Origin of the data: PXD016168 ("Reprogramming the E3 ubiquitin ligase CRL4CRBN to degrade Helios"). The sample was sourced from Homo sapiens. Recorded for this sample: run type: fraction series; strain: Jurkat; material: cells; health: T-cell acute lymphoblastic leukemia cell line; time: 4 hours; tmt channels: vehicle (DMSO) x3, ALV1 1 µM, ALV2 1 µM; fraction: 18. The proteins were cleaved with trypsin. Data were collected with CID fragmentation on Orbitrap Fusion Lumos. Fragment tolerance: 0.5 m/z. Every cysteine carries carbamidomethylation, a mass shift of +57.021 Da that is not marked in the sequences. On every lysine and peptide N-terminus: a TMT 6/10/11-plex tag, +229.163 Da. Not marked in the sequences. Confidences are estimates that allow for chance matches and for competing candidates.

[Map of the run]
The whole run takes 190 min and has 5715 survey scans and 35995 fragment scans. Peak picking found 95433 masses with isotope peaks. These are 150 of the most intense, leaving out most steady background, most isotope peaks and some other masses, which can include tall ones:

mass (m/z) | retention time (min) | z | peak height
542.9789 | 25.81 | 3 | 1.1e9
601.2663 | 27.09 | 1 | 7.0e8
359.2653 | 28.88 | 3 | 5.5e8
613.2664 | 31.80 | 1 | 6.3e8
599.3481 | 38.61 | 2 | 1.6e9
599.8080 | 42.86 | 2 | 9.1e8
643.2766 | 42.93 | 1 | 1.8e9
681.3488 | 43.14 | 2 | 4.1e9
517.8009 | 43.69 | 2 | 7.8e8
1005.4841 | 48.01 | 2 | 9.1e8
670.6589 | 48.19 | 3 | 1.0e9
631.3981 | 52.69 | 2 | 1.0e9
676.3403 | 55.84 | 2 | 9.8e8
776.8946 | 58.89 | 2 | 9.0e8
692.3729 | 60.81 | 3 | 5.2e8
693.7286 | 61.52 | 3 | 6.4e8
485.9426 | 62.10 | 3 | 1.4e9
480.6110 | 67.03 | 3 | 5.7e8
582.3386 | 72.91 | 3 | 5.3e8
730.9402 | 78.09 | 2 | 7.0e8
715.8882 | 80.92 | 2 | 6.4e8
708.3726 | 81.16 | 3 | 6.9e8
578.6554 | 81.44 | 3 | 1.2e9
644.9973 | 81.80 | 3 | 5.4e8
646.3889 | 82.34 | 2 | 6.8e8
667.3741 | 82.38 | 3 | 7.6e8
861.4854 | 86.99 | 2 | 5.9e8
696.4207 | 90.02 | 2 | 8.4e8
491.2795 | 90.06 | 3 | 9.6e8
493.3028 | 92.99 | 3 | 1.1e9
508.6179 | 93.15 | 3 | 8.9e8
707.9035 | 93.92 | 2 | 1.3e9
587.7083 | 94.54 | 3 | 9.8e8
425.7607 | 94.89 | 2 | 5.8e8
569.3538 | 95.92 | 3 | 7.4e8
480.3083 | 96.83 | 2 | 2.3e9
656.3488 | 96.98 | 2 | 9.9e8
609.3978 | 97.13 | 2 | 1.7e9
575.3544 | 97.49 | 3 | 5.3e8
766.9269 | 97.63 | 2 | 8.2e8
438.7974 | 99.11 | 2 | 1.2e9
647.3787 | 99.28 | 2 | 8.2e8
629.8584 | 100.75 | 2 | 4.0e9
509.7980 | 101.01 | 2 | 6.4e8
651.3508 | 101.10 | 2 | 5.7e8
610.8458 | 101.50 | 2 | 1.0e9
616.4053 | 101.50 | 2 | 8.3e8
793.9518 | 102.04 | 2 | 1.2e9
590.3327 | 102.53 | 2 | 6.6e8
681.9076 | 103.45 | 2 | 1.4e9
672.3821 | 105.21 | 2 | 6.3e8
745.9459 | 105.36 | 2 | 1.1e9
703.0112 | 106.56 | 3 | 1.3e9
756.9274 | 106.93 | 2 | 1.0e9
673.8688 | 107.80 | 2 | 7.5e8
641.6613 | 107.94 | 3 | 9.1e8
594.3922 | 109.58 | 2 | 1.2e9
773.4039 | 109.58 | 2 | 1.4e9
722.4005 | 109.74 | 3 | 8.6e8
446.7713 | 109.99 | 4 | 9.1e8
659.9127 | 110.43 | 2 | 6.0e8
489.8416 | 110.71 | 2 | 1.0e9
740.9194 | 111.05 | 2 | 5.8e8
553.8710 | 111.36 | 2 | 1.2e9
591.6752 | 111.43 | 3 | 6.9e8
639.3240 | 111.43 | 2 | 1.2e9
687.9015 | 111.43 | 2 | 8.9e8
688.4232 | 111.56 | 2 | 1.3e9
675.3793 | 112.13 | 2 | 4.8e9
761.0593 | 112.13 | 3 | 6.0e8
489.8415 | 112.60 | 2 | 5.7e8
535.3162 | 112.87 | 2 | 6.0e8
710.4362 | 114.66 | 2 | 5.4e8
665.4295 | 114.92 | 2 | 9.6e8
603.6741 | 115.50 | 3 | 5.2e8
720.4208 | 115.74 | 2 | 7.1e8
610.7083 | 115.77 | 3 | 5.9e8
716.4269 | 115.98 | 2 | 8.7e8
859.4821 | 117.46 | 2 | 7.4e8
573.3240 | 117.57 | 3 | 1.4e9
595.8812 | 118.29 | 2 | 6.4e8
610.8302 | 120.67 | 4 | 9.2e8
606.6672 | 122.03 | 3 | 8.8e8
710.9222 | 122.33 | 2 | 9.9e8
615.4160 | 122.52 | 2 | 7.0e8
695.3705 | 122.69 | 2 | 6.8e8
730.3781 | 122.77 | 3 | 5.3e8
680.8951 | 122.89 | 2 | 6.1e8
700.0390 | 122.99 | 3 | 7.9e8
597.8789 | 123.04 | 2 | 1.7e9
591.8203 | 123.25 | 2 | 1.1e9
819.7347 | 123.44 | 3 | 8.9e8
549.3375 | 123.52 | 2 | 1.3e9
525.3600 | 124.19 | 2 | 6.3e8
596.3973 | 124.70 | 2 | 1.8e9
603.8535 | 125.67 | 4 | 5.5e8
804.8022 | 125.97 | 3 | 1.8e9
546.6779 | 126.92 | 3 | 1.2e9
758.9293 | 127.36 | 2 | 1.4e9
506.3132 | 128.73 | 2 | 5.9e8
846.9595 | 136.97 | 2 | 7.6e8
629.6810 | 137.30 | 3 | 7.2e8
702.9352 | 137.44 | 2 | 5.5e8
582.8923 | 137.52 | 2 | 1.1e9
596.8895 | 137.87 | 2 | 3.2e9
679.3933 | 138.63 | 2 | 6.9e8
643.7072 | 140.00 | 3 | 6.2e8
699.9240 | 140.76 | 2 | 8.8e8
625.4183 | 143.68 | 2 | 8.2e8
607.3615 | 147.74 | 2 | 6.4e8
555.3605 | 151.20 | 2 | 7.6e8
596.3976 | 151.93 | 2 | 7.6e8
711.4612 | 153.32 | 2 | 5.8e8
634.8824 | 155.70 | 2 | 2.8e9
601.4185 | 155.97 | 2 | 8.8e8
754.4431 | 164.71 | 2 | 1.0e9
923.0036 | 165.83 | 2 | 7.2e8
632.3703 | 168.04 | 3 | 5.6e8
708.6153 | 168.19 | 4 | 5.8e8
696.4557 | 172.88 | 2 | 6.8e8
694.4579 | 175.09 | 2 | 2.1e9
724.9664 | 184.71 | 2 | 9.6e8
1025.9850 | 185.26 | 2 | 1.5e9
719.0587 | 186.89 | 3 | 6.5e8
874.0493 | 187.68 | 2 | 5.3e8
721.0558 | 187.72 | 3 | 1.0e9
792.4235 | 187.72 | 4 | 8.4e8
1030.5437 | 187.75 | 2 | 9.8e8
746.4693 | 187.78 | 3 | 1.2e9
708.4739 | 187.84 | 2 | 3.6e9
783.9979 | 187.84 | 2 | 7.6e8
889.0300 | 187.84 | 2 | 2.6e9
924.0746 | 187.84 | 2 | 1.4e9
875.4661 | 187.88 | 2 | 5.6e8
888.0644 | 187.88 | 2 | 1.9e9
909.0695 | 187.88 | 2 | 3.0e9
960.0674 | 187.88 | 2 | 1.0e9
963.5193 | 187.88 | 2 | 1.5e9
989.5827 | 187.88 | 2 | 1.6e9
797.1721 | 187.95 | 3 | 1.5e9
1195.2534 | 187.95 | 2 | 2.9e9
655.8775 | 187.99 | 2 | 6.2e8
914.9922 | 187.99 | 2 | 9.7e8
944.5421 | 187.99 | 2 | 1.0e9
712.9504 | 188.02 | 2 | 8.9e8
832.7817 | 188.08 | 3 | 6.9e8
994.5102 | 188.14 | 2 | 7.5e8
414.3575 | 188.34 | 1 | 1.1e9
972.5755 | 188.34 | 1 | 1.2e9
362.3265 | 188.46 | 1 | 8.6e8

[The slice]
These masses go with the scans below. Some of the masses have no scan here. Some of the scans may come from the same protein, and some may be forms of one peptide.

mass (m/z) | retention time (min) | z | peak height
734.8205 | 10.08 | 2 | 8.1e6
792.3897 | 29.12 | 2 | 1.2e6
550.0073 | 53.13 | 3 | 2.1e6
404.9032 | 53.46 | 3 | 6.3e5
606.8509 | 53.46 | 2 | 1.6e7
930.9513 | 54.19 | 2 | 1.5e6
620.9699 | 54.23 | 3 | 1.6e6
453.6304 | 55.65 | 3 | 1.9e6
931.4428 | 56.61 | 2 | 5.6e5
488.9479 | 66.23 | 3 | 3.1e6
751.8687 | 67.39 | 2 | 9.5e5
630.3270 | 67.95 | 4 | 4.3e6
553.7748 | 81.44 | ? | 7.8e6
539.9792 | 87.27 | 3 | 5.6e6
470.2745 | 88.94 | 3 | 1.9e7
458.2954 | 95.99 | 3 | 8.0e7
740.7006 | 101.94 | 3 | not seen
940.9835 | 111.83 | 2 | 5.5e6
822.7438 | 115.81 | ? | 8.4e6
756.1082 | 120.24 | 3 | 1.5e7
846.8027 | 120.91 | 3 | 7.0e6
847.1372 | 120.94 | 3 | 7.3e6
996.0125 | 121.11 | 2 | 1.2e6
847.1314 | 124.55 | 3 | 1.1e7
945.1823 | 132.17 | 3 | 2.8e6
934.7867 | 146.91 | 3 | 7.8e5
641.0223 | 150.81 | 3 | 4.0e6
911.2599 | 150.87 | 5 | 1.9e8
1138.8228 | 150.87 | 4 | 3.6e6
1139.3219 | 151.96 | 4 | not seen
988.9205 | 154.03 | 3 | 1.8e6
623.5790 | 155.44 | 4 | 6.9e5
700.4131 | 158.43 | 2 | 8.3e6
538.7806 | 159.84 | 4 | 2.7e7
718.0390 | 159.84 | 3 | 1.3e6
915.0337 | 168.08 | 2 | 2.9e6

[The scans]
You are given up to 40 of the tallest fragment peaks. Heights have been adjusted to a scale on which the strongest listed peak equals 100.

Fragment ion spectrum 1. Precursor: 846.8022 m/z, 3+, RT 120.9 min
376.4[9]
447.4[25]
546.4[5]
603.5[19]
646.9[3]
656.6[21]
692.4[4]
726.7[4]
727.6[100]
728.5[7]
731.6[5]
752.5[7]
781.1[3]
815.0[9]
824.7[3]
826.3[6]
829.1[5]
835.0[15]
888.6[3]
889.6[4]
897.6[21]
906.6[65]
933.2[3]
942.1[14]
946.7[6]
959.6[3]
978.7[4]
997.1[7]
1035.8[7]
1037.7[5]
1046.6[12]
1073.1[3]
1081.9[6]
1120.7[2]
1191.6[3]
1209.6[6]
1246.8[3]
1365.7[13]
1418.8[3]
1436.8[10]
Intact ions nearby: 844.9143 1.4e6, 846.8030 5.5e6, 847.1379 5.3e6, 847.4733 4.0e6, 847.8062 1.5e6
Candidate: LTLVAPPGGPNGDSSGGTQGVAK
Match confidence: confident, 99%
Protein: Ubinuclein-1 (UBN1, Q9NPG3)
Ion assignments: 376.4 y1+ | 447.4 y2+ | 546.4 y3+ | 603.5 y4+ | 646.9 y12++ | 656.6 b4+ | 727.6 b5+ | 728.5 b5+ M+1 | 731.6 y5+ | 752.5 y14++ | 781.1 y15++ | 824.7 b6+ | 889.6 y7+ | 897.6 y18-H2O++ | 906.6 y18++ | 933.2 y19-H2O++ | 942.1 y19++ | 946.7 y8+ | 959.6 b19-H2O++ | 978.7 b8+ | 997.1 b20++ | 1035.8 b9+ | 1037.7 b21-H2O++ | 1046.6 b21++ | 1073.1 b22-H2O++ | 1120.7 y10+ | 1246.8 b11+ | 1418.8 b13+

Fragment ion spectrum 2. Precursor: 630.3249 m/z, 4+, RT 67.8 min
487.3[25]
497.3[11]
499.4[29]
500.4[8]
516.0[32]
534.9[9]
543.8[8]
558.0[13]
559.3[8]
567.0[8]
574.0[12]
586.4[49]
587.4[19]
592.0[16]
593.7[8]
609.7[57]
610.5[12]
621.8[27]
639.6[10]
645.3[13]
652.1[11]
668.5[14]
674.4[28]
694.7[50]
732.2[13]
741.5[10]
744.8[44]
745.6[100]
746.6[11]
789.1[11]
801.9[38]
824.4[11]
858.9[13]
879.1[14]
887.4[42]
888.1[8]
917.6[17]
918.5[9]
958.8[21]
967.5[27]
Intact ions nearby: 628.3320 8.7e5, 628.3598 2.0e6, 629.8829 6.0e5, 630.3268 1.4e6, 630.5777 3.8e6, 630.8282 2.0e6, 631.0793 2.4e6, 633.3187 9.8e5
Candidate: QEVCGNLTLQHHMLEPVQR
Match confidence: fairly confident, 95%
Protein: FYVE, RhoGEF and PH domain-containing protein 3 (FGD3, Q5JSP0)
Ion assignments: 487.3 b2+ | 499.4 y4+ | 500.4 y4+ M+1 | 534.9 y13+++ | 574.0 y9++ | 586.4 b3+ | 587.4 b3+ M+1 | 645.3 y16+++ | 694.7 y11++ | 741.5 y6+ | 744.8 y12++ | 801.9 y13++ | 824.4 b12++ | 858.9 y14++ | 887.4 y15++ | 917.6 b6+ | 918.5 b6+ M+1

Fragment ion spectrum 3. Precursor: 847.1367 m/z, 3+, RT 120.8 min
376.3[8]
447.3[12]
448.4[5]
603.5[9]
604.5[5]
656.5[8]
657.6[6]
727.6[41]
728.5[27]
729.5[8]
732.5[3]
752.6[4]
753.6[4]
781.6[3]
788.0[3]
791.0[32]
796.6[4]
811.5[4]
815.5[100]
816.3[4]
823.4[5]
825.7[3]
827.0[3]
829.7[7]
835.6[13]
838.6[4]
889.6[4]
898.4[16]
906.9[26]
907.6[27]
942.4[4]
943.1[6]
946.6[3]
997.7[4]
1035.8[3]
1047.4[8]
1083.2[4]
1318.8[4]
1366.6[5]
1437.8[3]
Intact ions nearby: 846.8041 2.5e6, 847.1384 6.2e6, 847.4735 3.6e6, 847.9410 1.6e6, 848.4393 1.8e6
Candidate: LTLVAPPGGPNGDSSGGTQGVAK picked at isotope +1
Match confidence: leaning, 65%
Not ruled out: LTLVAPPGGPN[Deamidated]GDSSGGTQGVAK - doubtful, 25%
The 1 Da shift has two readings: isotope or deamidation.
Protein: Ubinuclein-1 (UBN1, Q9NPG3)
Ion assignments, taking the likeliest candidate: 376.3 y1+ | 447.3 y2+ | 448.4 y2+ M+1 | 603.5 y4+ | 656.5 b4+ | 727.6 b5+ | 752.6 y14++ | 788.0 b15-H2O++ | 796.6 a6+ | 815.5 y6-NH3+ | 825.7 b16++ | 889.6 y7+ | 906.9 y18++ | 946.6 y8+ | 1035.8 b9+

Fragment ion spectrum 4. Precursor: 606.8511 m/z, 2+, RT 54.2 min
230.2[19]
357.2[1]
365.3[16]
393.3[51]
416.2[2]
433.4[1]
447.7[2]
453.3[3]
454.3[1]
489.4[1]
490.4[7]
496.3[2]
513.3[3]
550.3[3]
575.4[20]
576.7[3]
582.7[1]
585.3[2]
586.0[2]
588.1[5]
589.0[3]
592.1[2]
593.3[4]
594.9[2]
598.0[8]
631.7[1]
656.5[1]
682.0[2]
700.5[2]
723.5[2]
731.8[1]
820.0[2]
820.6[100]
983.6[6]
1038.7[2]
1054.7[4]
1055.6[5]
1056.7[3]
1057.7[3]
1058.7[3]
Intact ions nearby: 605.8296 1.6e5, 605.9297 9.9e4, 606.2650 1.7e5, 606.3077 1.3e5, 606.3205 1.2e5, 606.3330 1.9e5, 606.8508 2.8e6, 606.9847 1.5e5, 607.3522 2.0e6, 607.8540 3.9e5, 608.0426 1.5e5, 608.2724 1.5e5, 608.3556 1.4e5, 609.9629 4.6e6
Candidate: YPLPPPSGR
Match confidence: confident, 99%
Protein: 5'-3' exoribonuclease 2 (XRN2, Q9H0D6)
Ion assignments: 365.3 a1+ | 393.3 b1+ | 416.2 y4+ | 490.4 b2+ | 513.3 y5+ | 575.4 a3+ | 585.3 b3-H2O+ | 593.3 y6-NH3+ | 598.0 precursor-H2O++ | 700.5 b4+ | 723.5 y7+ | 820.6 y8+ | 1038.7 b8+

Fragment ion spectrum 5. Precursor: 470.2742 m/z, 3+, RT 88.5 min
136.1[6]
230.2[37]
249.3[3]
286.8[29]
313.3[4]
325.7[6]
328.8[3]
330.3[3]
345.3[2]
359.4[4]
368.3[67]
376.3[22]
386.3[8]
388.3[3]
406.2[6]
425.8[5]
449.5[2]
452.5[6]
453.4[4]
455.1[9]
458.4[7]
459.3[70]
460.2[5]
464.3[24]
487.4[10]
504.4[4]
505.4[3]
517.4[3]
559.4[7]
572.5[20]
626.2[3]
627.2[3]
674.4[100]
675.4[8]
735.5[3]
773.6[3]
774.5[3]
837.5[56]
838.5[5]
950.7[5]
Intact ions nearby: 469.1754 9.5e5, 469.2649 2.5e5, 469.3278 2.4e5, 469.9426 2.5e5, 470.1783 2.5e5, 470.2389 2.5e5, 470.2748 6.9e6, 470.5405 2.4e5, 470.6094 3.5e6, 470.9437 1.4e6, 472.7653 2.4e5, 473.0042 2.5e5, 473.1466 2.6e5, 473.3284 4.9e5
Candidate: DIDFLAEK
Match confidence: fairly confident, 90%
Protein: Inosine-5'-monophosphate dehydrogenase 1 (IMPDH1, P20839)
Ion assignments: 376.3 y1+ | 458.4 b2+ | 464.3 precursor-H2O+++ | 487.4 y2-H2O+ | 517.4 b7++ | 559.4 y3-NH3+

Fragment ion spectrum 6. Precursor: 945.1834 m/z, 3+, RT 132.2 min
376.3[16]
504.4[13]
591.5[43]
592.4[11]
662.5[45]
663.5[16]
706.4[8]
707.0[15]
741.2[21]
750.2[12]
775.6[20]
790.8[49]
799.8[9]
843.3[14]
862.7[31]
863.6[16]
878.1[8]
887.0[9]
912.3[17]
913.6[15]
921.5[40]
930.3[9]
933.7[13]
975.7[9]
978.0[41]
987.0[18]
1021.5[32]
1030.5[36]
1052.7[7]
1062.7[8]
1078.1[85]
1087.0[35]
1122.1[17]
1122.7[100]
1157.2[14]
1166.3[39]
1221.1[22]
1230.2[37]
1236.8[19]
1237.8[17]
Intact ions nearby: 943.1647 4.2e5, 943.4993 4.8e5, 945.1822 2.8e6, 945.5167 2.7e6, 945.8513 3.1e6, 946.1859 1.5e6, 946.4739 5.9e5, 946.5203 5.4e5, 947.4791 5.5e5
Candidate: LHLGSSLDSSNASVSSSLSLASQK
Match confidence: confident, 99%
Protein: Calcium/calmodulin-dependent protein kinase type 1D (CAMK1D, Q8IU85)
Ion assignments: 376.3 y1+ | 504.4 y2+ | 591.5 y3+ | 592.4 y3+ M+1 | 662.5 y4+ | 663.5 y4+ M+1 | 706.4 b12++ | 750.2 b13++ | 775.6 y5+ | 799.8 b14++ | 843.3 b15++ | 862.7 y6+ | 863.6 y6+ M+1 | 930.3 b17++ | 975.7 y7+ | 987.0 b18++ | 1052.7 b8+ | 1062.7 y8+ | 1087.0 b20++ | 1122.1 b21++ | 1236.8 y10+ | 1237.8 y10+ M+1

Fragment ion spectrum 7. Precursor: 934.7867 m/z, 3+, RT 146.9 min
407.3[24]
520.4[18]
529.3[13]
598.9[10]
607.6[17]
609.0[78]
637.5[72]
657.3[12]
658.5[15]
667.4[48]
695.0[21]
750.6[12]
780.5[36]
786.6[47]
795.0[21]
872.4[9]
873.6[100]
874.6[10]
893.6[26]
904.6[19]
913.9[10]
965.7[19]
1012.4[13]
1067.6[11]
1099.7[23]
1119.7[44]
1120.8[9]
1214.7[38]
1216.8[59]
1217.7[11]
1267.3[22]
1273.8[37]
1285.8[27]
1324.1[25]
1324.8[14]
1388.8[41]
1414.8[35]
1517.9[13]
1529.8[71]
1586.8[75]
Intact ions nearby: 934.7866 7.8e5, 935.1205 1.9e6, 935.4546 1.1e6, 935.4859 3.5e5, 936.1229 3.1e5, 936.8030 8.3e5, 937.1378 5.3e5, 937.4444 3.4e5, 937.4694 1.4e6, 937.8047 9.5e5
Candidate: IGEEQSPEDAEDGPPELLFIHGGH
Match confidence: confident, 99%
Protein: Histone-binding protein RBBP4 (RBBP4, Q09028)
Ion assignments: 407.3 y4+ | 520.4 y5+ | 529.3 b3+ | 609.0 y11++ | 637.5 y12++ | 658.5 b4+ | 667.4 y6+ | 695.0 y13++ | 750.6 y14-H2O++ | 780.5 y7+ | 786.6 b5+ | 795.0 y15++ | 873.6 b6+ | 874.6 b6+ M+1 | 893.6 y8+ | 965.7 y18++ | 1012.4 b17++ | 1099.7 b8+ | 1119.7 y10+ | 1120.8 y10+ M+1 | 1214.7 b9+ | 1216.8 y11+ | 1217.7 y11+ M+1 | 1267.3 b21++ | 1273.8 y12+ | 1285.8 b10+ | 1324.1 b23++ | 1388.8 y13+ | 1414.8 b11+ | 1517.9 y14+ | 1529.8 b12+ | 1586.8 b13+

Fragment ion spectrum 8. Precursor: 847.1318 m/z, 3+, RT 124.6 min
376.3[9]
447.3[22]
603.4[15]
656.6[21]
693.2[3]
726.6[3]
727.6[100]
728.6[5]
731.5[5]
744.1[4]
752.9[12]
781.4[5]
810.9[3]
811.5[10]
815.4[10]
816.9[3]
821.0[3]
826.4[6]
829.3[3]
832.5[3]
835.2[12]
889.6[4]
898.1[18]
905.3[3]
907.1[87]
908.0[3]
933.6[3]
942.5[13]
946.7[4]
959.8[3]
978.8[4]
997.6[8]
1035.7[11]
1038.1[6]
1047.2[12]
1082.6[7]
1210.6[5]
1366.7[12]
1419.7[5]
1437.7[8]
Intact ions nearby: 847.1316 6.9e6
Against scan 1, this peptide measures about 0.99 Da heavier. Shared peaks include that scan's y4+, y5+, y7+, y8+, y14++, y15++, y18++ and y19++.
Candidate: LTLVAPPGGPN[Deamidated]GDSSGGTQGVAK
Match confidence: fairly confident, 90%
Protein: Ubinuclein-1 (UBN1, Q9NPG3)
Ion assignments: 376.3 y1+ | 447.3 y2+ | 603.4 y4+ | 656.6 b4+ | 727.6 b5+ | 728.6 b5+ M+1 | 731.5 y5+ | 744.1 y14-H2O++ | 752.9 y14++ | 781.4 y15++ | 816.9 b16-H2O++ | 832.5 y6+ | 889.6 y7+ | 898.1 y18-H2O++ | 905.3 b18++ | 907.1 y18++ | 933.6 y19-H2O++ | 942.5 y19++ | 946.7 y8+ | 978.8 b8+ | 997.6 b20++ | 1035.7 b9+ | 1038.1 b21-H2O++ | 1047.2 b21++ | 1082.6 b22++ | 1419.7 b13+

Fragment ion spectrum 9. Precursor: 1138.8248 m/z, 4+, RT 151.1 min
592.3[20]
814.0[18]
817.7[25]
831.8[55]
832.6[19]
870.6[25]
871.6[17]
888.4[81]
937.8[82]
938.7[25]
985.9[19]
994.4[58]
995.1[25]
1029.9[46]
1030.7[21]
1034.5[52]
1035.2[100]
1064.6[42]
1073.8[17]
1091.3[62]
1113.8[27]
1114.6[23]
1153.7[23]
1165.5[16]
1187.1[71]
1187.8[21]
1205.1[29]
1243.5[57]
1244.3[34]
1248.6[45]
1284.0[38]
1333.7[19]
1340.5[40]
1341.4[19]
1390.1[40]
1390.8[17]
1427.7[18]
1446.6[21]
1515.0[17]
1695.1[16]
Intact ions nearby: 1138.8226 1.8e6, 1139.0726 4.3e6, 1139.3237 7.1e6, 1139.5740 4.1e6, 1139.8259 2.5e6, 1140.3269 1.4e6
Candidate: LVLGTHTSDEQNHLVIASVQLPNDDAQFDASHYDSEK
Match confidence: fairly confident, 90%
Protein: Histone-binding protein RBBP4 (RBBP4, Q09028)
Ion assignments: 592.3 y3+ | 814.0 y12++ | 831.8 b13++ | 870.6 y5+ | 871.6 y5+ M+1 | 937.8 b15++ or b24+++ | 985.9 y15++ | 994.4 b16++ | 1029.9 b17++ | 1034.5 y16++ | 1091.3 y27+++ or y17++ | 1113.8 b19-H2O++ | 1153.7 b9+ | 1165.5 y8+ | 1187.1 b20++ | 1243.5 b21++ | 1248.6 y20++ | 1284.0 y21++ | 1333.7 y34+++ | 1340.5 y22++ | 1390.1 y23++ | 1427.7 y10+ | 1446.6 y24++ | 1515.0 y25++

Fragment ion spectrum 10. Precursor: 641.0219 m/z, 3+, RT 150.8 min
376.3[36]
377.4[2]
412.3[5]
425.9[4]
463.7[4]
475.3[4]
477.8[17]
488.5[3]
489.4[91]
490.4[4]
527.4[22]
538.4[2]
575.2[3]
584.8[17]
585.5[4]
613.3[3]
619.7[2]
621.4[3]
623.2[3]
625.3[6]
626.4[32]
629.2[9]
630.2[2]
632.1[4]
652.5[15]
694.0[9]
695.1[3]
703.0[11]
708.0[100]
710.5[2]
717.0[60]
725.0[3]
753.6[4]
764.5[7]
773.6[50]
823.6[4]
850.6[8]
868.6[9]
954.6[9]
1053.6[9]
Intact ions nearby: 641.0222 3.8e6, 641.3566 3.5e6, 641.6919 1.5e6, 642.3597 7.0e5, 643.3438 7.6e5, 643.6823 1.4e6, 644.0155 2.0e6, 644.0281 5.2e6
Candidate: HDLDLMVDTYIK
Match confidence: confident, 99%
Protein: 52 kDa repressor of the inhibitor of the protein kinase (THAP12, O43422)
Ion assignments: 376.3 y1+ | 412.3 b5++ | 475.3 y6-H2O++ | 477.8 b6++ | 489.4 y2+ | 490.4 y2+ M+1 | 527.4 b7++ | 584.8 b8++ | 626.4 b9-H2O++ | 652.5 y3+ | 708.0 b10-H2O++ | 710.5 b4+ | 717.0 b10++ | 753.6 y4+ | 764.5 b11-H2O++ | 773.6 b11++ | 823.6 b5+ | 850.6 y5-H2O+ | 868.6 y5+ | 954.6 b6+ | 1053.6 b7+

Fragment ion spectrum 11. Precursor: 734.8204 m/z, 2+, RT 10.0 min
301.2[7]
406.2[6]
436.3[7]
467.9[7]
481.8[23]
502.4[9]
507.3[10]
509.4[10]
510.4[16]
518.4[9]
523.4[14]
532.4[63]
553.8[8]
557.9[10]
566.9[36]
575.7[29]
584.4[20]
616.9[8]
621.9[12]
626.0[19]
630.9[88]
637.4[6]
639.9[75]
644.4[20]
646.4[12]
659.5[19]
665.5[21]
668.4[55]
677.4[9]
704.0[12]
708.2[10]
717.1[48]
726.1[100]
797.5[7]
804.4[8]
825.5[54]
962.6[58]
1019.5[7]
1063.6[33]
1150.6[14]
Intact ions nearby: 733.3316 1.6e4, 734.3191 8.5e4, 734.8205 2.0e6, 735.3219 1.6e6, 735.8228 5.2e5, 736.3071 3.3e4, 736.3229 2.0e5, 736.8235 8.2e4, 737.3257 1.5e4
Candidate: SANYCHTSQGD
Match confidence: confident, 99%
Protein: Poly [ADP-ribose] polymerase 1 (PARP1, P09874)
Ion assignments: 301.2 y3-H2O+ | 406.2 y4+ | 481.8 b6++ | 502.4 b3+ | 507.3 y5+ | 532.4 b7++ or y9-H2O++ | 637.4 a4+ | 639.9 b9++ | 644.4 y6+ | 665.5 b4+ | 668.4 b10++ | 726.1 precursor-H2O++ | 797.5 a5+ | 804.4 y7+ | 825.5 b5+ | 962.6 b6+ | 1063.6 b7+ | 1150.6 b8+

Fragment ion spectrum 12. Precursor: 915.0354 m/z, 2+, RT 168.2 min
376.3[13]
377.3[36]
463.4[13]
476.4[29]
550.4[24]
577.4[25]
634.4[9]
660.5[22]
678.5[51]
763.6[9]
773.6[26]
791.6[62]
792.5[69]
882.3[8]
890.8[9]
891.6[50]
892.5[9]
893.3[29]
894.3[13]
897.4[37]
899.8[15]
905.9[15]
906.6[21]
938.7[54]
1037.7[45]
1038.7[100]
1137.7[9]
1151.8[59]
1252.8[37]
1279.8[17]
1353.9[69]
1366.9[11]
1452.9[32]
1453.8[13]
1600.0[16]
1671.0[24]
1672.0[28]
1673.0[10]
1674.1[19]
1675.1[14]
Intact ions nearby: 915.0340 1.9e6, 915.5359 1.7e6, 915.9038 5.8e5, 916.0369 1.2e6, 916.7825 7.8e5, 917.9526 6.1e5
Candidate: FVTTLFVNQSSK
Match confidence: confident, 99%
Protein: S-adenosylmethionine decarboxylase proenzyme (AMD1, P17707)
Ion assignments: 376.3 y1+ | 377.3 b1+ | 463.4 y2+ | 476.4 b2+ | 550.4 y3+ | 577.4 b3+ | 660.5 b4-H2O+ or y4-H2O+ | 678.5 y4+ or b4+ | 763.6 a5+ | 773.6 b5-H2O+ | 791.6 b5+ | 792.5 y5+ | 891.6 y6+ | 892.5 y6+ M+1 | 905.9 precursor-H2O++ | 938.7 b6+ | 1037.7 b7+ | 1038.7 y7+ | 1151.8 y8+ | 1252.8 y9+ | 1279.8 b9+ | 1353.9 y10+ | 1366.9 b10+ | 1452.9 y11+

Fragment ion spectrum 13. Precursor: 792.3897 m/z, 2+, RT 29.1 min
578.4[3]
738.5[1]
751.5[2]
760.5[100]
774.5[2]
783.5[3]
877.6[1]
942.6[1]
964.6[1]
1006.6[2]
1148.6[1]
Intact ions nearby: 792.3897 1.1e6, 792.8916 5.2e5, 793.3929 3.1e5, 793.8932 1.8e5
Candidate: AATM[Oxidation]SAVEAATCR
Match confidence: fairly confident, 90%
Protein: Pyrroline-5-carboxylate reductase 3 (PYCR3, Q53H96)
Ion assignments: 578.4 y5+ | 760.5 b6-H2O+ | 783.5 precursor-H2O++ | 1006.6 b8+ | 1148.6 b10+

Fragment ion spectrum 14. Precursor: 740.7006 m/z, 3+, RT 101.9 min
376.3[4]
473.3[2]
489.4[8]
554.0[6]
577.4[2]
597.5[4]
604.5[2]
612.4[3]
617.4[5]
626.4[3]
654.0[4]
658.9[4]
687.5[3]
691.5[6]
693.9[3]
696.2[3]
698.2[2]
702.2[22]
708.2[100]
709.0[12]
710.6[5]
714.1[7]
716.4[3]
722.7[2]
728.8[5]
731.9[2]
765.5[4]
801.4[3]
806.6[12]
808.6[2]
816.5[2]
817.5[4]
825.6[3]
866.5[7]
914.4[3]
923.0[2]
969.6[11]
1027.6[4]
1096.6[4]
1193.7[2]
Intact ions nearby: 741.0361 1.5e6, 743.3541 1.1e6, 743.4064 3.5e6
Candidate: SSS[Phospho]TELLSHYDSDIK
Match confidence: tentative, 40%
Not ruled out: SS[Phospho]STELLSHYDSDIK - doubtful, 30%; S[Phospho]SSTELLSHYDSDIK - doubtful, 25%
Positional isomers that this scan does not fully resolve.
Protein: Rho GTPase-activating protein 15 (ARHGAP15, Q53QZ3)
Ion assignments, taking the likeliest candidate: 473.3 b3-H3PO4+ | 489.4 y2+ | 554.0 y7++ | 577.4 b9-H3PO4++ | 597.5 y8++ | 604.5 y3+ | 626.4 b9++ | 654.0 y9++ | 658.9 b10-H3PO4++ | 691.5 y4+ | 702.2 y10-NH3++ | 708.2 precursor-H3PO4+++ | 710.6 y10++ | 716.4 b11-H3PO4++ | 765.5 b11++ | 801.4 b5+ | 806.6 y5+ | 817.5 b13-H3PO4++ | 825.6 y12++ | 866.5 b13++ | 914.4 b6+ | 923.0 b14++ | 969.6 y6+ | 1027.6 b7+ | 1193.7 y8+

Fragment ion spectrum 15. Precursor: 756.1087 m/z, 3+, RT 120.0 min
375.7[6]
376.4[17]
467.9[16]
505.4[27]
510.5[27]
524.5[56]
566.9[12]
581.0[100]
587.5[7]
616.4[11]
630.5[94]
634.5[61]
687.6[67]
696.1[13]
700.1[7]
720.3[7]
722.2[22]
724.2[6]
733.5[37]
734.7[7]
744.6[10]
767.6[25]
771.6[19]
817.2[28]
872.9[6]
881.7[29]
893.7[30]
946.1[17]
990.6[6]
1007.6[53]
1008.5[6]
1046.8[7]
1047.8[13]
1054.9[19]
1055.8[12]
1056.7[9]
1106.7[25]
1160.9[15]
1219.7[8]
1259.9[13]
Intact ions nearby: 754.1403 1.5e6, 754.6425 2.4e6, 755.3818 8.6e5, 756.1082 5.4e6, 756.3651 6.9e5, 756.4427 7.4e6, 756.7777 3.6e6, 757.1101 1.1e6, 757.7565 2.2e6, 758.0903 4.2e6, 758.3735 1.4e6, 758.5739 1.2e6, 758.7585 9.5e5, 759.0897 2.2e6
Candidate: KYPSIIVNCVEEK
Match confidence: confident, 99%
Protein: 5'-3' exoribonuclease 2 (XRN2, Q9H0D6)
Ion assignments: 375.7 b2++ | 376.4 y1+ | 467.9 b4++ | 505.4 y2+ | 524.5 b5++ | 581.0 b6++ | 587.5 b1+ | 616.4 y3-H2O+ | 630.5 b7++ | 634.5 y3+ | 687.6 b8++ | 733.5 y4+ | 734.7 y4+ M+1 | 767.6 b9++ | 817.2 b10++ | 881.7 b11++ | 893.7 y5+ | 946.1 b12++ | 990.6 y6-NH3+ | 1007.6 y6+ | 1008.5 y6+ M+1 | 1047.8 b5+ | 1106.7 y7+ | 1160.9 b6+ | 1219.7 y8+ | 1259.9 b7+

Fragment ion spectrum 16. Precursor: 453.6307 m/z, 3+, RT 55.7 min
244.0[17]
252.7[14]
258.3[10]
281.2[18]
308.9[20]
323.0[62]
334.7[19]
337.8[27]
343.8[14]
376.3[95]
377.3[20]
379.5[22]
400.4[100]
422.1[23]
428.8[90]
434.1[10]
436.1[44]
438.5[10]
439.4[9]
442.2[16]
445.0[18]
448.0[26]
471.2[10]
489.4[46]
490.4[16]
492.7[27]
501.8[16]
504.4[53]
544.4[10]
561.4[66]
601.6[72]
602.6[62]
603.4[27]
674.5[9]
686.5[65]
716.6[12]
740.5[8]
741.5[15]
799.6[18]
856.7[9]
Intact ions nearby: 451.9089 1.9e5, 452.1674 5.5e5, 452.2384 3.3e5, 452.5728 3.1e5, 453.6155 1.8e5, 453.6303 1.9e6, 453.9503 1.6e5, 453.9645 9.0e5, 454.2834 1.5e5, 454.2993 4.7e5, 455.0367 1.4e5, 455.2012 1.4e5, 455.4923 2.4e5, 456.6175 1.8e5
Candidate: REEIIIK
Match confidence: fairly confident, 95%
Not ruled out: RELELLK - doubtful, 5%
Different peptides fit this precursor.
Protein: Zinc finger CCCH domain-containing protein 13 (ZC3H13, Q5T200)
Ion assignments, taking the likeliest candidate: 258.3 b2++ | 323.0 b3++ | 376.3 y1+ | 377.3 y1+ M+1 | 379.5 b4++ | 436.1 b5++ | 448.0 precursor-H2O+++ | 489.4 y2+ | 490.4 y2+ M+1 | 492.7 b6++

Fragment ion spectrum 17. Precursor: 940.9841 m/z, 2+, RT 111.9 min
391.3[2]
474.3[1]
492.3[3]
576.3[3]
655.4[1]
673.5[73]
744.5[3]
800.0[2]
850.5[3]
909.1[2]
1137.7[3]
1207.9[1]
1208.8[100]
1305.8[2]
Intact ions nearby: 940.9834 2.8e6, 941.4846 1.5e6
Candidate: GSGTGIYSNAAPPPVTY
Match confidence: tentative, 60%
Protein: 5'-3' exoribonuclease 2 (XRN2, Q9H0D6), if the peptide is right
Ion assignments: 576.3 y5+ | 655.4 y6-H2O+ | 673.5 y6+ | 744.5 y7+ | 1137.7 b10+ | 1208.8 b11+ | 1305.8 b12+

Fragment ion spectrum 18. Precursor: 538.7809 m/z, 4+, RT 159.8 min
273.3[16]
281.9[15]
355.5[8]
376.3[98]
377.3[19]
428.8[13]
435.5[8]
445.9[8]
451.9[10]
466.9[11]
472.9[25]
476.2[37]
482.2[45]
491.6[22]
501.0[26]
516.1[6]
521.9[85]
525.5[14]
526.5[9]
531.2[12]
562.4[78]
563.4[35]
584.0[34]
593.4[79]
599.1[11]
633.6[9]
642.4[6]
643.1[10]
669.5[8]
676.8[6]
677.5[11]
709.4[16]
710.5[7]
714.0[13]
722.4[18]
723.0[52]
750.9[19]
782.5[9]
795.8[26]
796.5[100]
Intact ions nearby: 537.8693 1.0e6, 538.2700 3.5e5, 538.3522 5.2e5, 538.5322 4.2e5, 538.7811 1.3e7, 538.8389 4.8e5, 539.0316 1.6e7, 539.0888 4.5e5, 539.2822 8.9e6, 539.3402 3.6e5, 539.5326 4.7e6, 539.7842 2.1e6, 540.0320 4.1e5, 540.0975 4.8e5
Candidate: VPHWYHFSCFWK
Match confidence: confident, 99%
Protein: Poly [ADP-ribose] polymerase 1 (PARP1, P09874)
Ion assignments: 355.5 y3++ | 376.3 y1+ | 377.3 y1+ M+1 | 428.8 b8+++ | 435.5 y4++ | 482.2 b9+++ | 525.5 b6++ | 562.4 y2+ | 593.4 b11+++ | 599.1 b7++ | 633.6 b8-H2O++ | 642.4 b8++ | 709.4 y3+ | 710.5 y3+ M+1 | 722.4 b9++ | 795.8 b10++ or y9++

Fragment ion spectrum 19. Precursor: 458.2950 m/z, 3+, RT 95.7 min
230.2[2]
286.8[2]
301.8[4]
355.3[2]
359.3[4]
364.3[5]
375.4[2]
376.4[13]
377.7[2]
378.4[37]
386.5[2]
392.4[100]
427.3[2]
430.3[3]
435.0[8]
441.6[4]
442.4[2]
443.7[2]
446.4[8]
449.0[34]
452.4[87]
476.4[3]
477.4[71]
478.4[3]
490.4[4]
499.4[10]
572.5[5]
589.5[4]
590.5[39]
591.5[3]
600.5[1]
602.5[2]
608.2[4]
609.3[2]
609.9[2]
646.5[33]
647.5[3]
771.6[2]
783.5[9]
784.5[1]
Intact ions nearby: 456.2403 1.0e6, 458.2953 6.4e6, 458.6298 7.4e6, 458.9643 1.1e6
Candidate: VLFGHLTK
Match confidence: confident, 99%
Protein: Rho GTPase-activating protein 15 (ARHGAP15, Q53QZ3)
Ion assignments: 355.3 y4-H2O++ | 364.3 y4++ | 376.4 y1+ | 392.4 b5++ | 442.4 b2+ | 449.0 b6++ | 452.4 precursor-H2O+++ | 477.4 y2+ | 478.4 y2+ M+1 | 490.4 b7-H2O++ | 499.4 b7++ | 589.5 b3+ | 590.5 y3+ | 591.5 y3+ M+1 | 646.5 b4+ | 647.5 b4+ M+1 | 783.5 b5+

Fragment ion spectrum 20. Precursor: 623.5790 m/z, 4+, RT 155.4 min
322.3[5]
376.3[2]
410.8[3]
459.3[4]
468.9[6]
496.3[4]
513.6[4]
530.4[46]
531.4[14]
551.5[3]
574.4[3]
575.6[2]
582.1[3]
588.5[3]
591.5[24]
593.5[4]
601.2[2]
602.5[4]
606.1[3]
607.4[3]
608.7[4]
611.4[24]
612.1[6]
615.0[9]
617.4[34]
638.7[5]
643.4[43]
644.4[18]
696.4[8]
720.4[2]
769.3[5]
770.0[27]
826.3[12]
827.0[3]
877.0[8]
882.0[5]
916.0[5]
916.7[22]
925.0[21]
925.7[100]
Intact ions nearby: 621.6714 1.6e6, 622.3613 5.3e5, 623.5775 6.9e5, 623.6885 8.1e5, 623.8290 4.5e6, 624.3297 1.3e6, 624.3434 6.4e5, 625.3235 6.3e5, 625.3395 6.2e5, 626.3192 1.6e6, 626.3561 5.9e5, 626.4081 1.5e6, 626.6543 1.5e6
Candidate: DNAIPTIFDLTSHLNNPHSR
Match confidence: fairly confident, 90%
Protein: 52 kDa repressor of the inhibitor of the protein kinase (THAP12, O43422)
Ion assignments: 459.3 b2+ | 496.3 y4+ | 530.4 b3+ | 531.4 b3+ M+1 | 582.1 y10++ | 617.4 y16+++ | 638.7 y11++ | 643.4 b4+ | 644.4 b4+ M+1 | 826.3 y14++ | 925.0 y16++

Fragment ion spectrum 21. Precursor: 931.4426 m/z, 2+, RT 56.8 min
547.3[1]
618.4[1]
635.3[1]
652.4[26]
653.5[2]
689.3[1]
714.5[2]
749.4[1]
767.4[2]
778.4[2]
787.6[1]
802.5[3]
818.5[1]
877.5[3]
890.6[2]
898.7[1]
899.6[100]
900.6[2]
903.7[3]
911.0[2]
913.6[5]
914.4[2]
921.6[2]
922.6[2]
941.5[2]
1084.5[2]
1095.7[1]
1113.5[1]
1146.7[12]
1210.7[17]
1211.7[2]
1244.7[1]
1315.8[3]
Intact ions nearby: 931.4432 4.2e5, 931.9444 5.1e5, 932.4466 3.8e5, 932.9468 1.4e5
Candidate: AM[Oxidation]VACYPGN[Deamidated]GTGYVR
Match confidence: fairly confident, 90%
Protein: Egl nine homolog 1 (EGLN1, Q9GZT9) (or a close relative)
Ion assignments: 652.4 y6+ | 653.5 y6+ M+1 | 913.6 a6+ | 921.6 y9+ | 941.5 b6+ | 1210.7 b9+ | 1211.7 b9+ M+1 | 1315.8 y12+

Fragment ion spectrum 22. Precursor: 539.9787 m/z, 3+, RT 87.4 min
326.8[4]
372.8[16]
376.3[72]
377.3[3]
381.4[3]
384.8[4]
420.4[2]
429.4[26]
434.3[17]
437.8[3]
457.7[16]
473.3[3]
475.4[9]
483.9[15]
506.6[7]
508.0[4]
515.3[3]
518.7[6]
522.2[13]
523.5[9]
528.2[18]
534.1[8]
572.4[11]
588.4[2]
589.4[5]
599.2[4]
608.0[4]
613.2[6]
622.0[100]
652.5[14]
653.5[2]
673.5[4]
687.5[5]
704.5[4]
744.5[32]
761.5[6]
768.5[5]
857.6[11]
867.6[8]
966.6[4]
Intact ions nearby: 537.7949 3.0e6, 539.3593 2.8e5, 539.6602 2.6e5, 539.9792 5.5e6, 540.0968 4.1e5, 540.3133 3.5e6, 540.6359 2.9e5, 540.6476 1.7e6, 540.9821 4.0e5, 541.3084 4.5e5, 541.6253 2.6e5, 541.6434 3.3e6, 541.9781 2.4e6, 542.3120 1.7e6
Candidate: NLSEALGDNVK
Match confidence: confident, 99%
Protein: Transcriptional adapter 1 (TADA1, Q96BN2)
Ion assignments: 376.3 y1+ | 377.3 y1+ M+1 | 381.4 y5++ | 420.4 b6-H2O++ | 429.4 a2+ or b6++ | 437.8 y6++ | 457.7 b7++ | 473.3 y7++ | 475.4 y2+ | 515.3 b8++ | 534.1 precursor-H2O+++ | 589.4 y3+ | 622.0 b10++ | 673.5 b4+ | 687.5 y4-NH3+ | 704.5 y4+ | 744.5 b5+ | 761.5 y5+ | 857.6 b6+

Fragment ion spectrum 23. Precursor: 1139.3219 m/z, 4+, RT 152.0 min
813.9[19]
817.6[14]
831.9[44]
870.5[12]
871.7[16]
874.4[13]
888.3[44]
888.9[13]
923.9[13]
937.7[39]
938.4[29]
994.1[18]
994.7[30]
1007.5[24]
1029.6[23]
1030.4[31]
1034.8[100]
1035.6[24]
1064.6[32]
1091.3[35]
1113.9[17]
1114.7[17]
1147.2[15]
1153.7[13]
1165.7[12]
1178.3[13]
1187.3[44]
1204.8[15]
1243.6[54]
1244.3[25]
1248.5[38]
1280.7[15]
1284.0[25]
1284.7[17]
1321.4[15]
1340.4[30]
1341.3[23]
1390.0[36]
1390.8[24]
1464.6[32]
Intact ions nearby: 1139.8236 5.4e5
Candidate: LVLGTHTSDEQNHLVIASVQLPNDDAQFDASHYDSEK picked at isotope +2
Match confidence: doubtful, 30%
Not ruled out: LVLGTHTSDEQN[Deamidated]HLVIASVQLPNDDAQFDASHYDSEK picked at isotope +1 - doubtful, 25%; LVLGTHTSDEQNHLVIASVQ[Deamidated]LPNDDAQFDASHYDSEK picked at isotope +1 - doubtful, 10%; LVLGTHTSDEQNHLVIASVQLPN[Deamidated]DDAQFDASHYDSEK picked at isotope +1 - doubtful, 10%
The 1 Da shift has two readings: isotope or deamidation.
Protein: Histone-binding protein RBBP4 (RBBP4, Q09028), if the peptide is right
Ion assignments, taking the likeliest candidate: 813.9 y12++ | 870.5 y5+ | 937.7 b15++ | 994.1 b16++ or b26-H2O+++ | 1007.5 y6+ | 1029.6 b17++ | 1091.3 y17++ or y27+++ | 1153.7 b9+ | 1165.7 y8+ | 1204.8 y19++ | 1243.6 b21++ | 1248.5 y20++ | 1280.7 y9+ or y32+++ | 1284.0 y21++ | 1340.4 y22++ or b23-NH3++ | 1390.0 y23++

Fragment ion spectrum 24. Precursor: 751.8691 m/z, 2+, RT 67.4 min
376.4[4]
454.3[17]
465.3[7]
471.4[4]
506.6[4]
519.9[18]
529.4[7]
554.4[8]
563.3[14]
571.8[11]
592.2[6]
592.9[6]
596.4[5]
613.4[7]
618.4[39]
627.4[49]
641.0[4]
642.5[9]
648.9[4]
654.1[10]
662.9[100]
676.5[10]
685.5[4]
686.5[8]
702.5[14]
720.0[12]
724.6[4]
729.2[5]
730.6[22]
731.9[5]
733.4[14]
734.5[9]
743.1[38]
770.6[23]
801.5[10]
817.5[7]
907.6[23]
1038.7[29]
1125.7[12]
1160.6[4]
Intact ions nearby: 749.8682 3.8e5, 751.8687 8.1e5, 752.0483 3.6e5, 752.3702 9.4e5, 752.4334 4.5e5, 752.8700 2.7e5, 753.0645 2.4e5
Candidate: LGEIQHMSQAC
Match confidence: confident, 99%
Protein: Cip1-interacting zinc finger protein (CIZ1, Q9ULV3)
Ion assignments: 454.3 b6++ | 465.3 y4+ | 519.9 b7++ | 529.4 b3+ | 571.8 y10-H2O++ | 596.4 y5+ | 618.4 b9-H2O++ | 627.4 b9++ | 642.5 b4+ | 662.9 b10++ | 733.4 y6+ | 743.1 precursor-H2O++ | 770.6 b5+ | 907.6 b6+ | 1038.7 b7+ | 1125.7 b8+ | 1160.6 y10+

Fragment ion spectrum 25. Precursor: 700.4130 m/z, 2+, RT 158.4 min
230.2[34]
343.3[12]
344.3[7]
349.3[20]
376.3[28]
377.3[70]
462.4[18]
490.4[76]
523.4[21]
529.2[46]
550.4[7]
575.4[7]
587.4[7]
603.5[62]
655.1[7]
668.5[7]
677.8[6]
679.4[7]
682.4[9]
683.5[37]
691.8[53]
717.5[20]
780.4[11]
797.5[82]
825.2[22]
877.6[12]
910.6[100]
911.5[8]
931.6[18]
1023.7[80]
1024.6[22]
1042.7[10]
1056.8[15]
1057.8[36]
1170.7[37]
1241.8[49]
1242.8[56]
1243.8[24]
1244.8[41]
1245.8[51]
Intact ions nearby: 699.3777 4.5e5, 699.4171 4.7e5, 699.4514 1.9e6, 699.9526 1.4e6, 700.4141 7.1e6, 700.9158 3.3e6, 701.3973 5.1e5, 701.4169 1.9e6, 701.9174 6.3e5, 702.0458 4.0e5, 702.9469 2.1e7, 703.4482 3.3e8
Candidate: FIINCFK
Match confidence: confident, 99%
Protein: Motile sperm domain-containing protein 2 (MOSPD2, Q8NHP6)
Ion assignments: 349.3 a1+ | 376.3 y1+ | 377.3 b1+ | 462.4 a2+ | 490.4 b2+ | 523.4 y2+ | 575.4 a3+ | 603.5 b3+ | 683.5 y3+ | 691.8 precursor-H2O++ | 717.5 b4+ | 780.4 y4-NH3+ | 797.5 y4+ | 877.6 b5+ | 910.6 y5+ | 911.5 y5+ M+1 | 1023.7 y6+

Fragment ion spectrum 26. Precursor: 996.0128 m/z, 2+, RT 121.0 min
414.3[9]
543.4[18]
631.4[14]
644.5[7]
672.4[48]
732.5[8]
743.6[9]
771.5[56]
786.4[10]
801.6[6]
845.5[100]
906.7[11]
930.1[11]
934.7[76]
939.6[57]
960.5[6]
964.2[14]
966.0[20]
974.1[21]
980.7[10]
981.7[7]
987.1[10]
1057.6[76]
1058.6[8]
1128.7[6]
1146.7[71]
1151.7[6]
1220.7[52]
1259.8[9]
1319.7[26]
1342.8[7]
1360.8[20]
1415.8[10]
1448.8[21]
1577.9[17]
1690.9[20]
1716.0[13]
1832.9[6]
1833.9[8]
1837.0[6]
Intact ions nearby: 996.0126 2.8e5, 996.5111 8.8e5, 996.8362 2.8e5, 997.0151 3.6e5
Candidate: ALEEVYPDLTPEETR
Match confidence: confident, 99%
Protein: 5'-3' exoribonuclease 2 (XRN2, Q9H0D6)
Ion assignments: 414.3 b2+ | 543.4 b3+ | 631.4 y5+ | 644.5 a4+ | 672.4 b4+ | 732.5 y6+ | 743.6 a5+ | 771.5 b5+ | 845.5 y7+ | 906.7 a6+ | 934.7 b6+ | 960.5 y8+ | 987.1 precursor-H2O++ | 1057.6 y9+ | 1058.6 y9+ M+1 | 1128.7 b8-H2O+ | 1146.7 b8+ | 1220.7 y10+ | 1259.8 b9+ | 1319.7 y11+ | 1342.8 b10-H2O+ | 1360.8 b10+ | 1448.8 y12+ | 1577.9 y13+ | 1690.9 y14+ | 1716.0 b13+

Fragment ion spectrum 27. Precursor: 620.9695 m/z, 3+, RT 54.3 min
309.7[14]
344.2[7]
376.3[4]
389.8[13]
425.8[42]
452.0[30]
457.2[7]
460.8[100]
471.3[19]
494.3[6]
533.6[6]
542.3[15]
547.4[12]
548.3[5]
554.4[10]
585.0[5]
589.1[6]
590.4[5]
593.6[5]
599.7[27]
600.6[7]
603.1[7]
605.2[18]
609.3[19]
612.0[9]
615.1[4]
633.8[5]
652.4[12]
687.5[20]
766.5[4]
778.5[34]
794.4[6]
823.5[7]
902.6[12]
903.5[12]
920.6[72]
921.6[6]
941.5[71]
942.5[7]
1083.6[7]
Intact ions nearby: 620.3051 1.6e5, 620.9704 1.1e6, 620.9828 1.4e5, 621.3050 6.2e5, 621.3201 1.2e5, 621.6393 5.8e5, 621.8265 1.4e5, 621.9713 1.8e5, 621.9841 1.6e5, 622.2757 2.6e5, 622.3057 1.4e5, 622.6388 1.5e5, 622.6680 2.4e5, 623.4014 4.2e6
Candidate: AM[Oxidation]VACYPGNGTGYVR
Match confidence: confident, 99%
Protein: Egl nine homolog 1 (EGLN1, Q9GZT9) (or a close relative)
Ion assignments: 309.7 b4++ | 389.8 b5++ | 452.0 y9-H2O++ | 460.8 y9++ | 471.3 b6++ | 494.3 y4+ | 542.3 y10++ | 547.4 b3+ | 605.2 b9++ | 615.1 precursor-H2O+++ | 652.4 y6+ | 766.5 y7+ | 778.5 b5+ | 794.4 b13++ | 823.5 y8+ | 902.6 y9-H2O+ | 920.6 y9+ | 921.6 y9+ M+1 | 941.5 b6+ | 942.5 b6+ M+1 | 1083.6 y10+

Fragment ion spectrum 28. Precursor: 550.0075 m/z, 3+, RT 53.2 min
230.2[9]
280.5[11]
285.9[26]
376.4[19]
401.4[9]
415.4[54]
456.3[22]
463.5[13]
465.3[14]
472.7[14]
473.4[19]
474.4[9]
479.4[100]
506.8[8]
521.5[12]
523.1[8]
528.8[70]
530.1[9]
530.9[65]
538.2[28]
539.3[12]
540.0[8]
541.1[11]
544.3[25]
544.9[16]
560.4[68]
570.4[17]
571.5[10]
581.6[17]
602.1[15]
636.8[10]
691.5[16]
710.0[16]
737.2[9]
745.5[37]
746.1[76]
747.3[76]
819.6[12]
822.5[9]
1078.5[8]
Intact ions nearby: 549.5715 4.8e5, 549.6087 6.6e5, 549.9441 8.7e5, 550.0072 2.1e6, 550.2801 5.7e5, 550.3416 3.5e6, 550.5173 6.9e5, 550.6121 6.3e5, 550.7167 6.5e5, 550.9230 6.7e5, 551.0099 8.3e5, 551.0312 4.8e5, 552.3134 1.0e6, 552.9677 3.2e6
Candidate: KLEQMPSK
Match confidence: confident, 99%
Protein: Poly [ADP-ribose] polymerase 1 (PARP1, P09874)
Ion assignments: 376.4 y1+ | 401.4 y5-H2O++ | 415.4 b3++ | 463.5 y2+ | 479.4 b4++ | 544.3 precursor-H2O+++ | 544.9 b5++ | 560.4 y3+ | 691.5 y4+ | 819.6 y5+

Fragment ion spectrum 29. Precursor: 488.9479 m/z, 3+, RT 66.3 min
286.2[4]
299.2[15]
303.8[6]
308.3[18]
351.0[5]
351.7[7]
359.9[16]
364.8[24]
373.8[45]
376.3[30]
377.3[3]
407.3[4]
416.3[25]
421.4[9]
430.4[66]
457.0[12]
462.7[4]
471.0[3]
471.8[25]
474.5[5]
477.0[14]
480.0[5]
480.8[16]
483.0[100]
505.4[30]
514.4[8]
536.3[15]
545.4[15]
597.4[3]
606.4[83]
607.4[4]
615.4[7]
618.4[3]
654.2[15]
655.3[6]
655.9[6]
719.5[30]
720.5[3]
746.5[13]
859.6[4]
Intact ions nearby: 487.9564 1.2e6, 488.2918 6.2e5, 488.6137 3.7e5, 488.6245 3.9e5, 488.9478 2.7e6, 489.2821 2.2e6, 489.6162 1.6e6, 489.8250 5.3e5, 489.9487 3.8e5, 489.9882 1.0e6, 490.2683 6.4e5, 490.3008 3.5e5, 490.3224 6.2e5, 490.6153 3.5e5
Candidate: FHTMITEK
Match confidence: confident, 99%
Protein: 52 kDa repressor of the inhibitor of the protein kinase (THAP12, O43422)
Ion assignments: 303.8 y3++ | 308.3 b3++ | 364.8 b4-H2O++ | 373.8 b4++ | 376.3 y1+ | 377.3 b1+ | 421.4 b5-H2O++ | 430.4 b5++ | 471.8 b6-H2O++ | 480.8 b6++ | 483.0 precursor-H2O+++ | 505.4 y2+ | 514.4 b2+ | 597.4 b3-H2O+ | 606.4 y3+ | 607.4 y3+ M+1 | 615.4 b3+ | 719.5 y4+ | 720.5 y4+ M+1 | 746.5 b4+ | 859.6 b5+

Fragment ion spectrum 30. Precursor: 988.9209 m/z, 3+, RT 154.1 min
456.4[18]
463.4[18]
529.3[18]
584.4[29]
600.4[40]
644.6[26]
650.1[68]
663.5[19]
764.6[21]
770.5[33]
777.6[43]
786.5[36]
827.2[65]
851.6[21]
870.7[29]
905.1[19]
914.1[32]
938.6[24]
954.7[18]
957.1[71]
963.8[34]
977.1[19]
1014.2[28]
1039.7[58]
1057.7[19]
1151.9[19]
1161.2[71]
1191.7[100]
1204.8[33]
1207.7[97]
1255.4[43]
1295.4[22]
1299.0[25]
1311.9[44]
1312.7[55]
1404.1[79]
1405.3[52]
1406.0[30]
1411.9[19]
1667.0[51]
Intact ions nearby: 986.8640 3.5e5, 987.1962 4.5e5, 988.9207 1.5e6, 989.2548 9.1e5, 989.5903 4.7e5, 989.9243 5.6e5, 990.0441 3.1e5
Candidate: LLTSPSLKPSAVSSVTSSTSLSK
Match confidence: confident, 99%
Protein: Ubinuclein-1 (UBN1, Q9NPG3)
Ion assignments: 456.4 b2+ | 463.4 y2+ | 529.3 a3+ | 644.6 b4+ | 650.1 b8++ | 663.5 y4+ | 764.6 y5+ | 777.6 b11++ | 827.2 b12++ | 851.6 y6+ | 870.7 b13++ | 905.1 b14-H2O++ | 914.1 b14++ | 938.6 y7+ | 954.7 b15-H2O++ | 963.8 b15++ | 1014.2 b16++ | 1039.7 y8+ | 1057.7 b17++ | 1151.9 b19++ | 1161.2 y19++ | 1204.8 y20++ | 1255.4 y21++ | 1295.4 b22++ | 1299.0 b8+ | 1311.9 y22++ | 1312.7 y11+ | 1411.9 y12+ | 1667.0 y15+

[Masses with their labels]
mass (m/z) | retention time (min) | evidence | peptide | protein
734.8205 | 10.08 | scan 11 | SANYCHTSQGD | PARP1
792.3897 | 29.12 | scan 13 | AATM[Oxidation]SAVEAATCR | PYCR3
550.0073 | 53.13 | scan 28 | KLEQMPSK | PARP1
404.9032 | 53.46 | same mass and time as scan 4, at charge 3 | YPLPPPSGR | XRN2
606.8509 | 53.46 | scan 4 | YPLPPPSGR | XRN2
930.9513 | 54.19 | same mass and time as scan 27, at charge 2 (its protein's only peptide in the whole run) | AM[Oxidation]VACYPGNGTGYVR | EGLN1 (or a close relative) (rests on one peptide)
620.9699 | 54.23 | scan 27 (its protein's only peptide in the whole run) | AM[Oxidation]VACYPGNGTGYVR | EGLN1 (or a close relative) (rests on one peptide)
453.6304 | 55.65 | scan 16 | REEIIIK | ZC3H13
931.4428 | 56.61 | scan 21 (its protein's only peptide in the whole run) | AM[Oxidation]VACYPGN[Deamidated]GTGYVR | EGLN1 (or a close relative) (rests on one peptide)
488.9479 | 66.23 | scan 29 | FHTMITEK | THAP12
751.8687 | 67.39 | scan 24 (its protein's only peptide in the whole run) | LGEIQHMSQAC | CIZ1 (rests on one peptide)
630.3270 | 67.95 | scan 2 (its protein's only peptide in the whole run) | QEVCGNLTLQHHMLEPVQR | FGD3 (rests on one peptide)
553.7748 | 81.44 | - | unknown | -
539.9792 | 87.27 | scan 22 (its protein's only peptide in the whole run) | NLSEALGDNVK | TADA1 (rests on one peptide)
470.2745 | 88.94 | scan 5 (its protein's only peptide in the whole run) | DIDFLAEK | IMPDH1 (rests on one peptide)
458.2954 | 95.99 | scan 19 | VLFGHLTK | ARHGAP15
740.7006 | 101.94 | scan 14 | SSS[Phospho]TELLSHYDSDIK (site uncertain) | ARHGAP15
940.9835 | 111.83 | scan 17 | GSGTGIYSNAAPPPVTY (uncertain) | XRN2, if the peptide is right
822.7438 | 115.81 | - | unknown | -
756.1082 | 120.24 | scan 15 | KYPSIIVNCVEEK | XRN2
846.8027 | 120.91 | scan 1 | LTLVAPPGGPNGDSSGGTQGVAK | UBN1
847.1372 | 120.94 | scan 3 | LTLVAPPGGPNGDSSGGTQGVAK picked at isotope +1 (uncertain) | UBN1
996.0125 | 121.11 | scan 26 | ALEEVYPDLTPEETR | XRN2
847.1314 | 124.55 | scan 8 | LTLVAPPGGPN[Deamidated]GDSSGGTQGVAK | UBN1
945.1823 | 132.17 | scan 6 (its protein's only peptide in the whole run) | LHLGSSLDSSNASVSSSLSLASQK | CAMK1D (rests on one peptide)
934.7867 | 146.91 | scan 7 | IGEEQSPEDAEDGPPELLFIHGGH | RBBP4
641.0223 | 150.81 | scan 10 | HDLDLMVDTYIK | THAP12
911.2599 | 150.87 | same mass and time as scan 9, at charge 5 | LVLGTHTSDEQNHLVIASVQLPNDDAQFDASHYDSEK | RBBP4
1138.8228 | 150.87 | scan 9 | LVLGTHTSDEQNHLVIASVQLPNDDAQFDASHYDSEK | RBBP4
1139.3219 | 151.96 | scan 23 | LVLGTHTSDEQNHLVIASVQLPNDDAQFDASHYDSEK picked at isotope +2 (only a guess) | RBBP4, if the peptide is right
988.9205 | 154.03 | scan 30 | LLTSPSLKPSAVSSVTSSTSLSK | UBN1
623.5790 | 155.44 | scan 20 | DNAIPTIFDLTSHLNNPHSR | THAP12
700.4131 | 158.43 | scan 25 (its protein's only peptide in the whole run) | FIINCFK | MOSPD2 (rests on one peptide)
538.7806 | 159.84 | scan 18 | VPHWYHFSCFWK | PARP1
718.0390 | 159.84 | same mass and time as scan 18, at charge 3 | VPHWYHFSCFWK | PARP1
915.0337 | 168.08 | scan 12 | FVTTLFVNQSSK | AMD1

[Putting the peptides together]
- Scans 1, 3, 8 and 30: 2 peptides of Ubinuclein-1 (UBN1, Q9NPG3). These scans cover residues 964-1009 of its 1134 residues.
- Scans 4, 15 and 26: 3 peptides of 5'-3' exoribonuclease 2 (XRN2, Q9H0D6). These scans cover residues 13-25, 661-675 and 938-946 of its 950 residues. Scan 17 may belong here too.
- Scans 7 and 9: 2 peptides of Histone-binding protein RBBP4 (RBBP4, Q09028). These scans cover residues 66-102 and 350-373 of its 425 residues. Scan 23 may belong here too.
- Scans 10, 20 and 29: 3 peptides of 52 kDa repressor of the inhibitor of the protein kinase (THAP12, O43422). These scans cover residues 79-98, 310-317 and 731-742 of its 761 residues.
- Scans 11, 18 and 28: 3 peptides of Poly [ADP-ribose] polymerase 1 (PARP1, P09874). These scans cover residues 48-59, 600-607 and 904-914 of its 1014 residues.
- Scans 14 and 19: 2 peptides of Rho GTPase-activating protein 15 (ARHGAP15, Q53QZ3). These scans cover residues 210-224 and 408-415 of its 475 residues.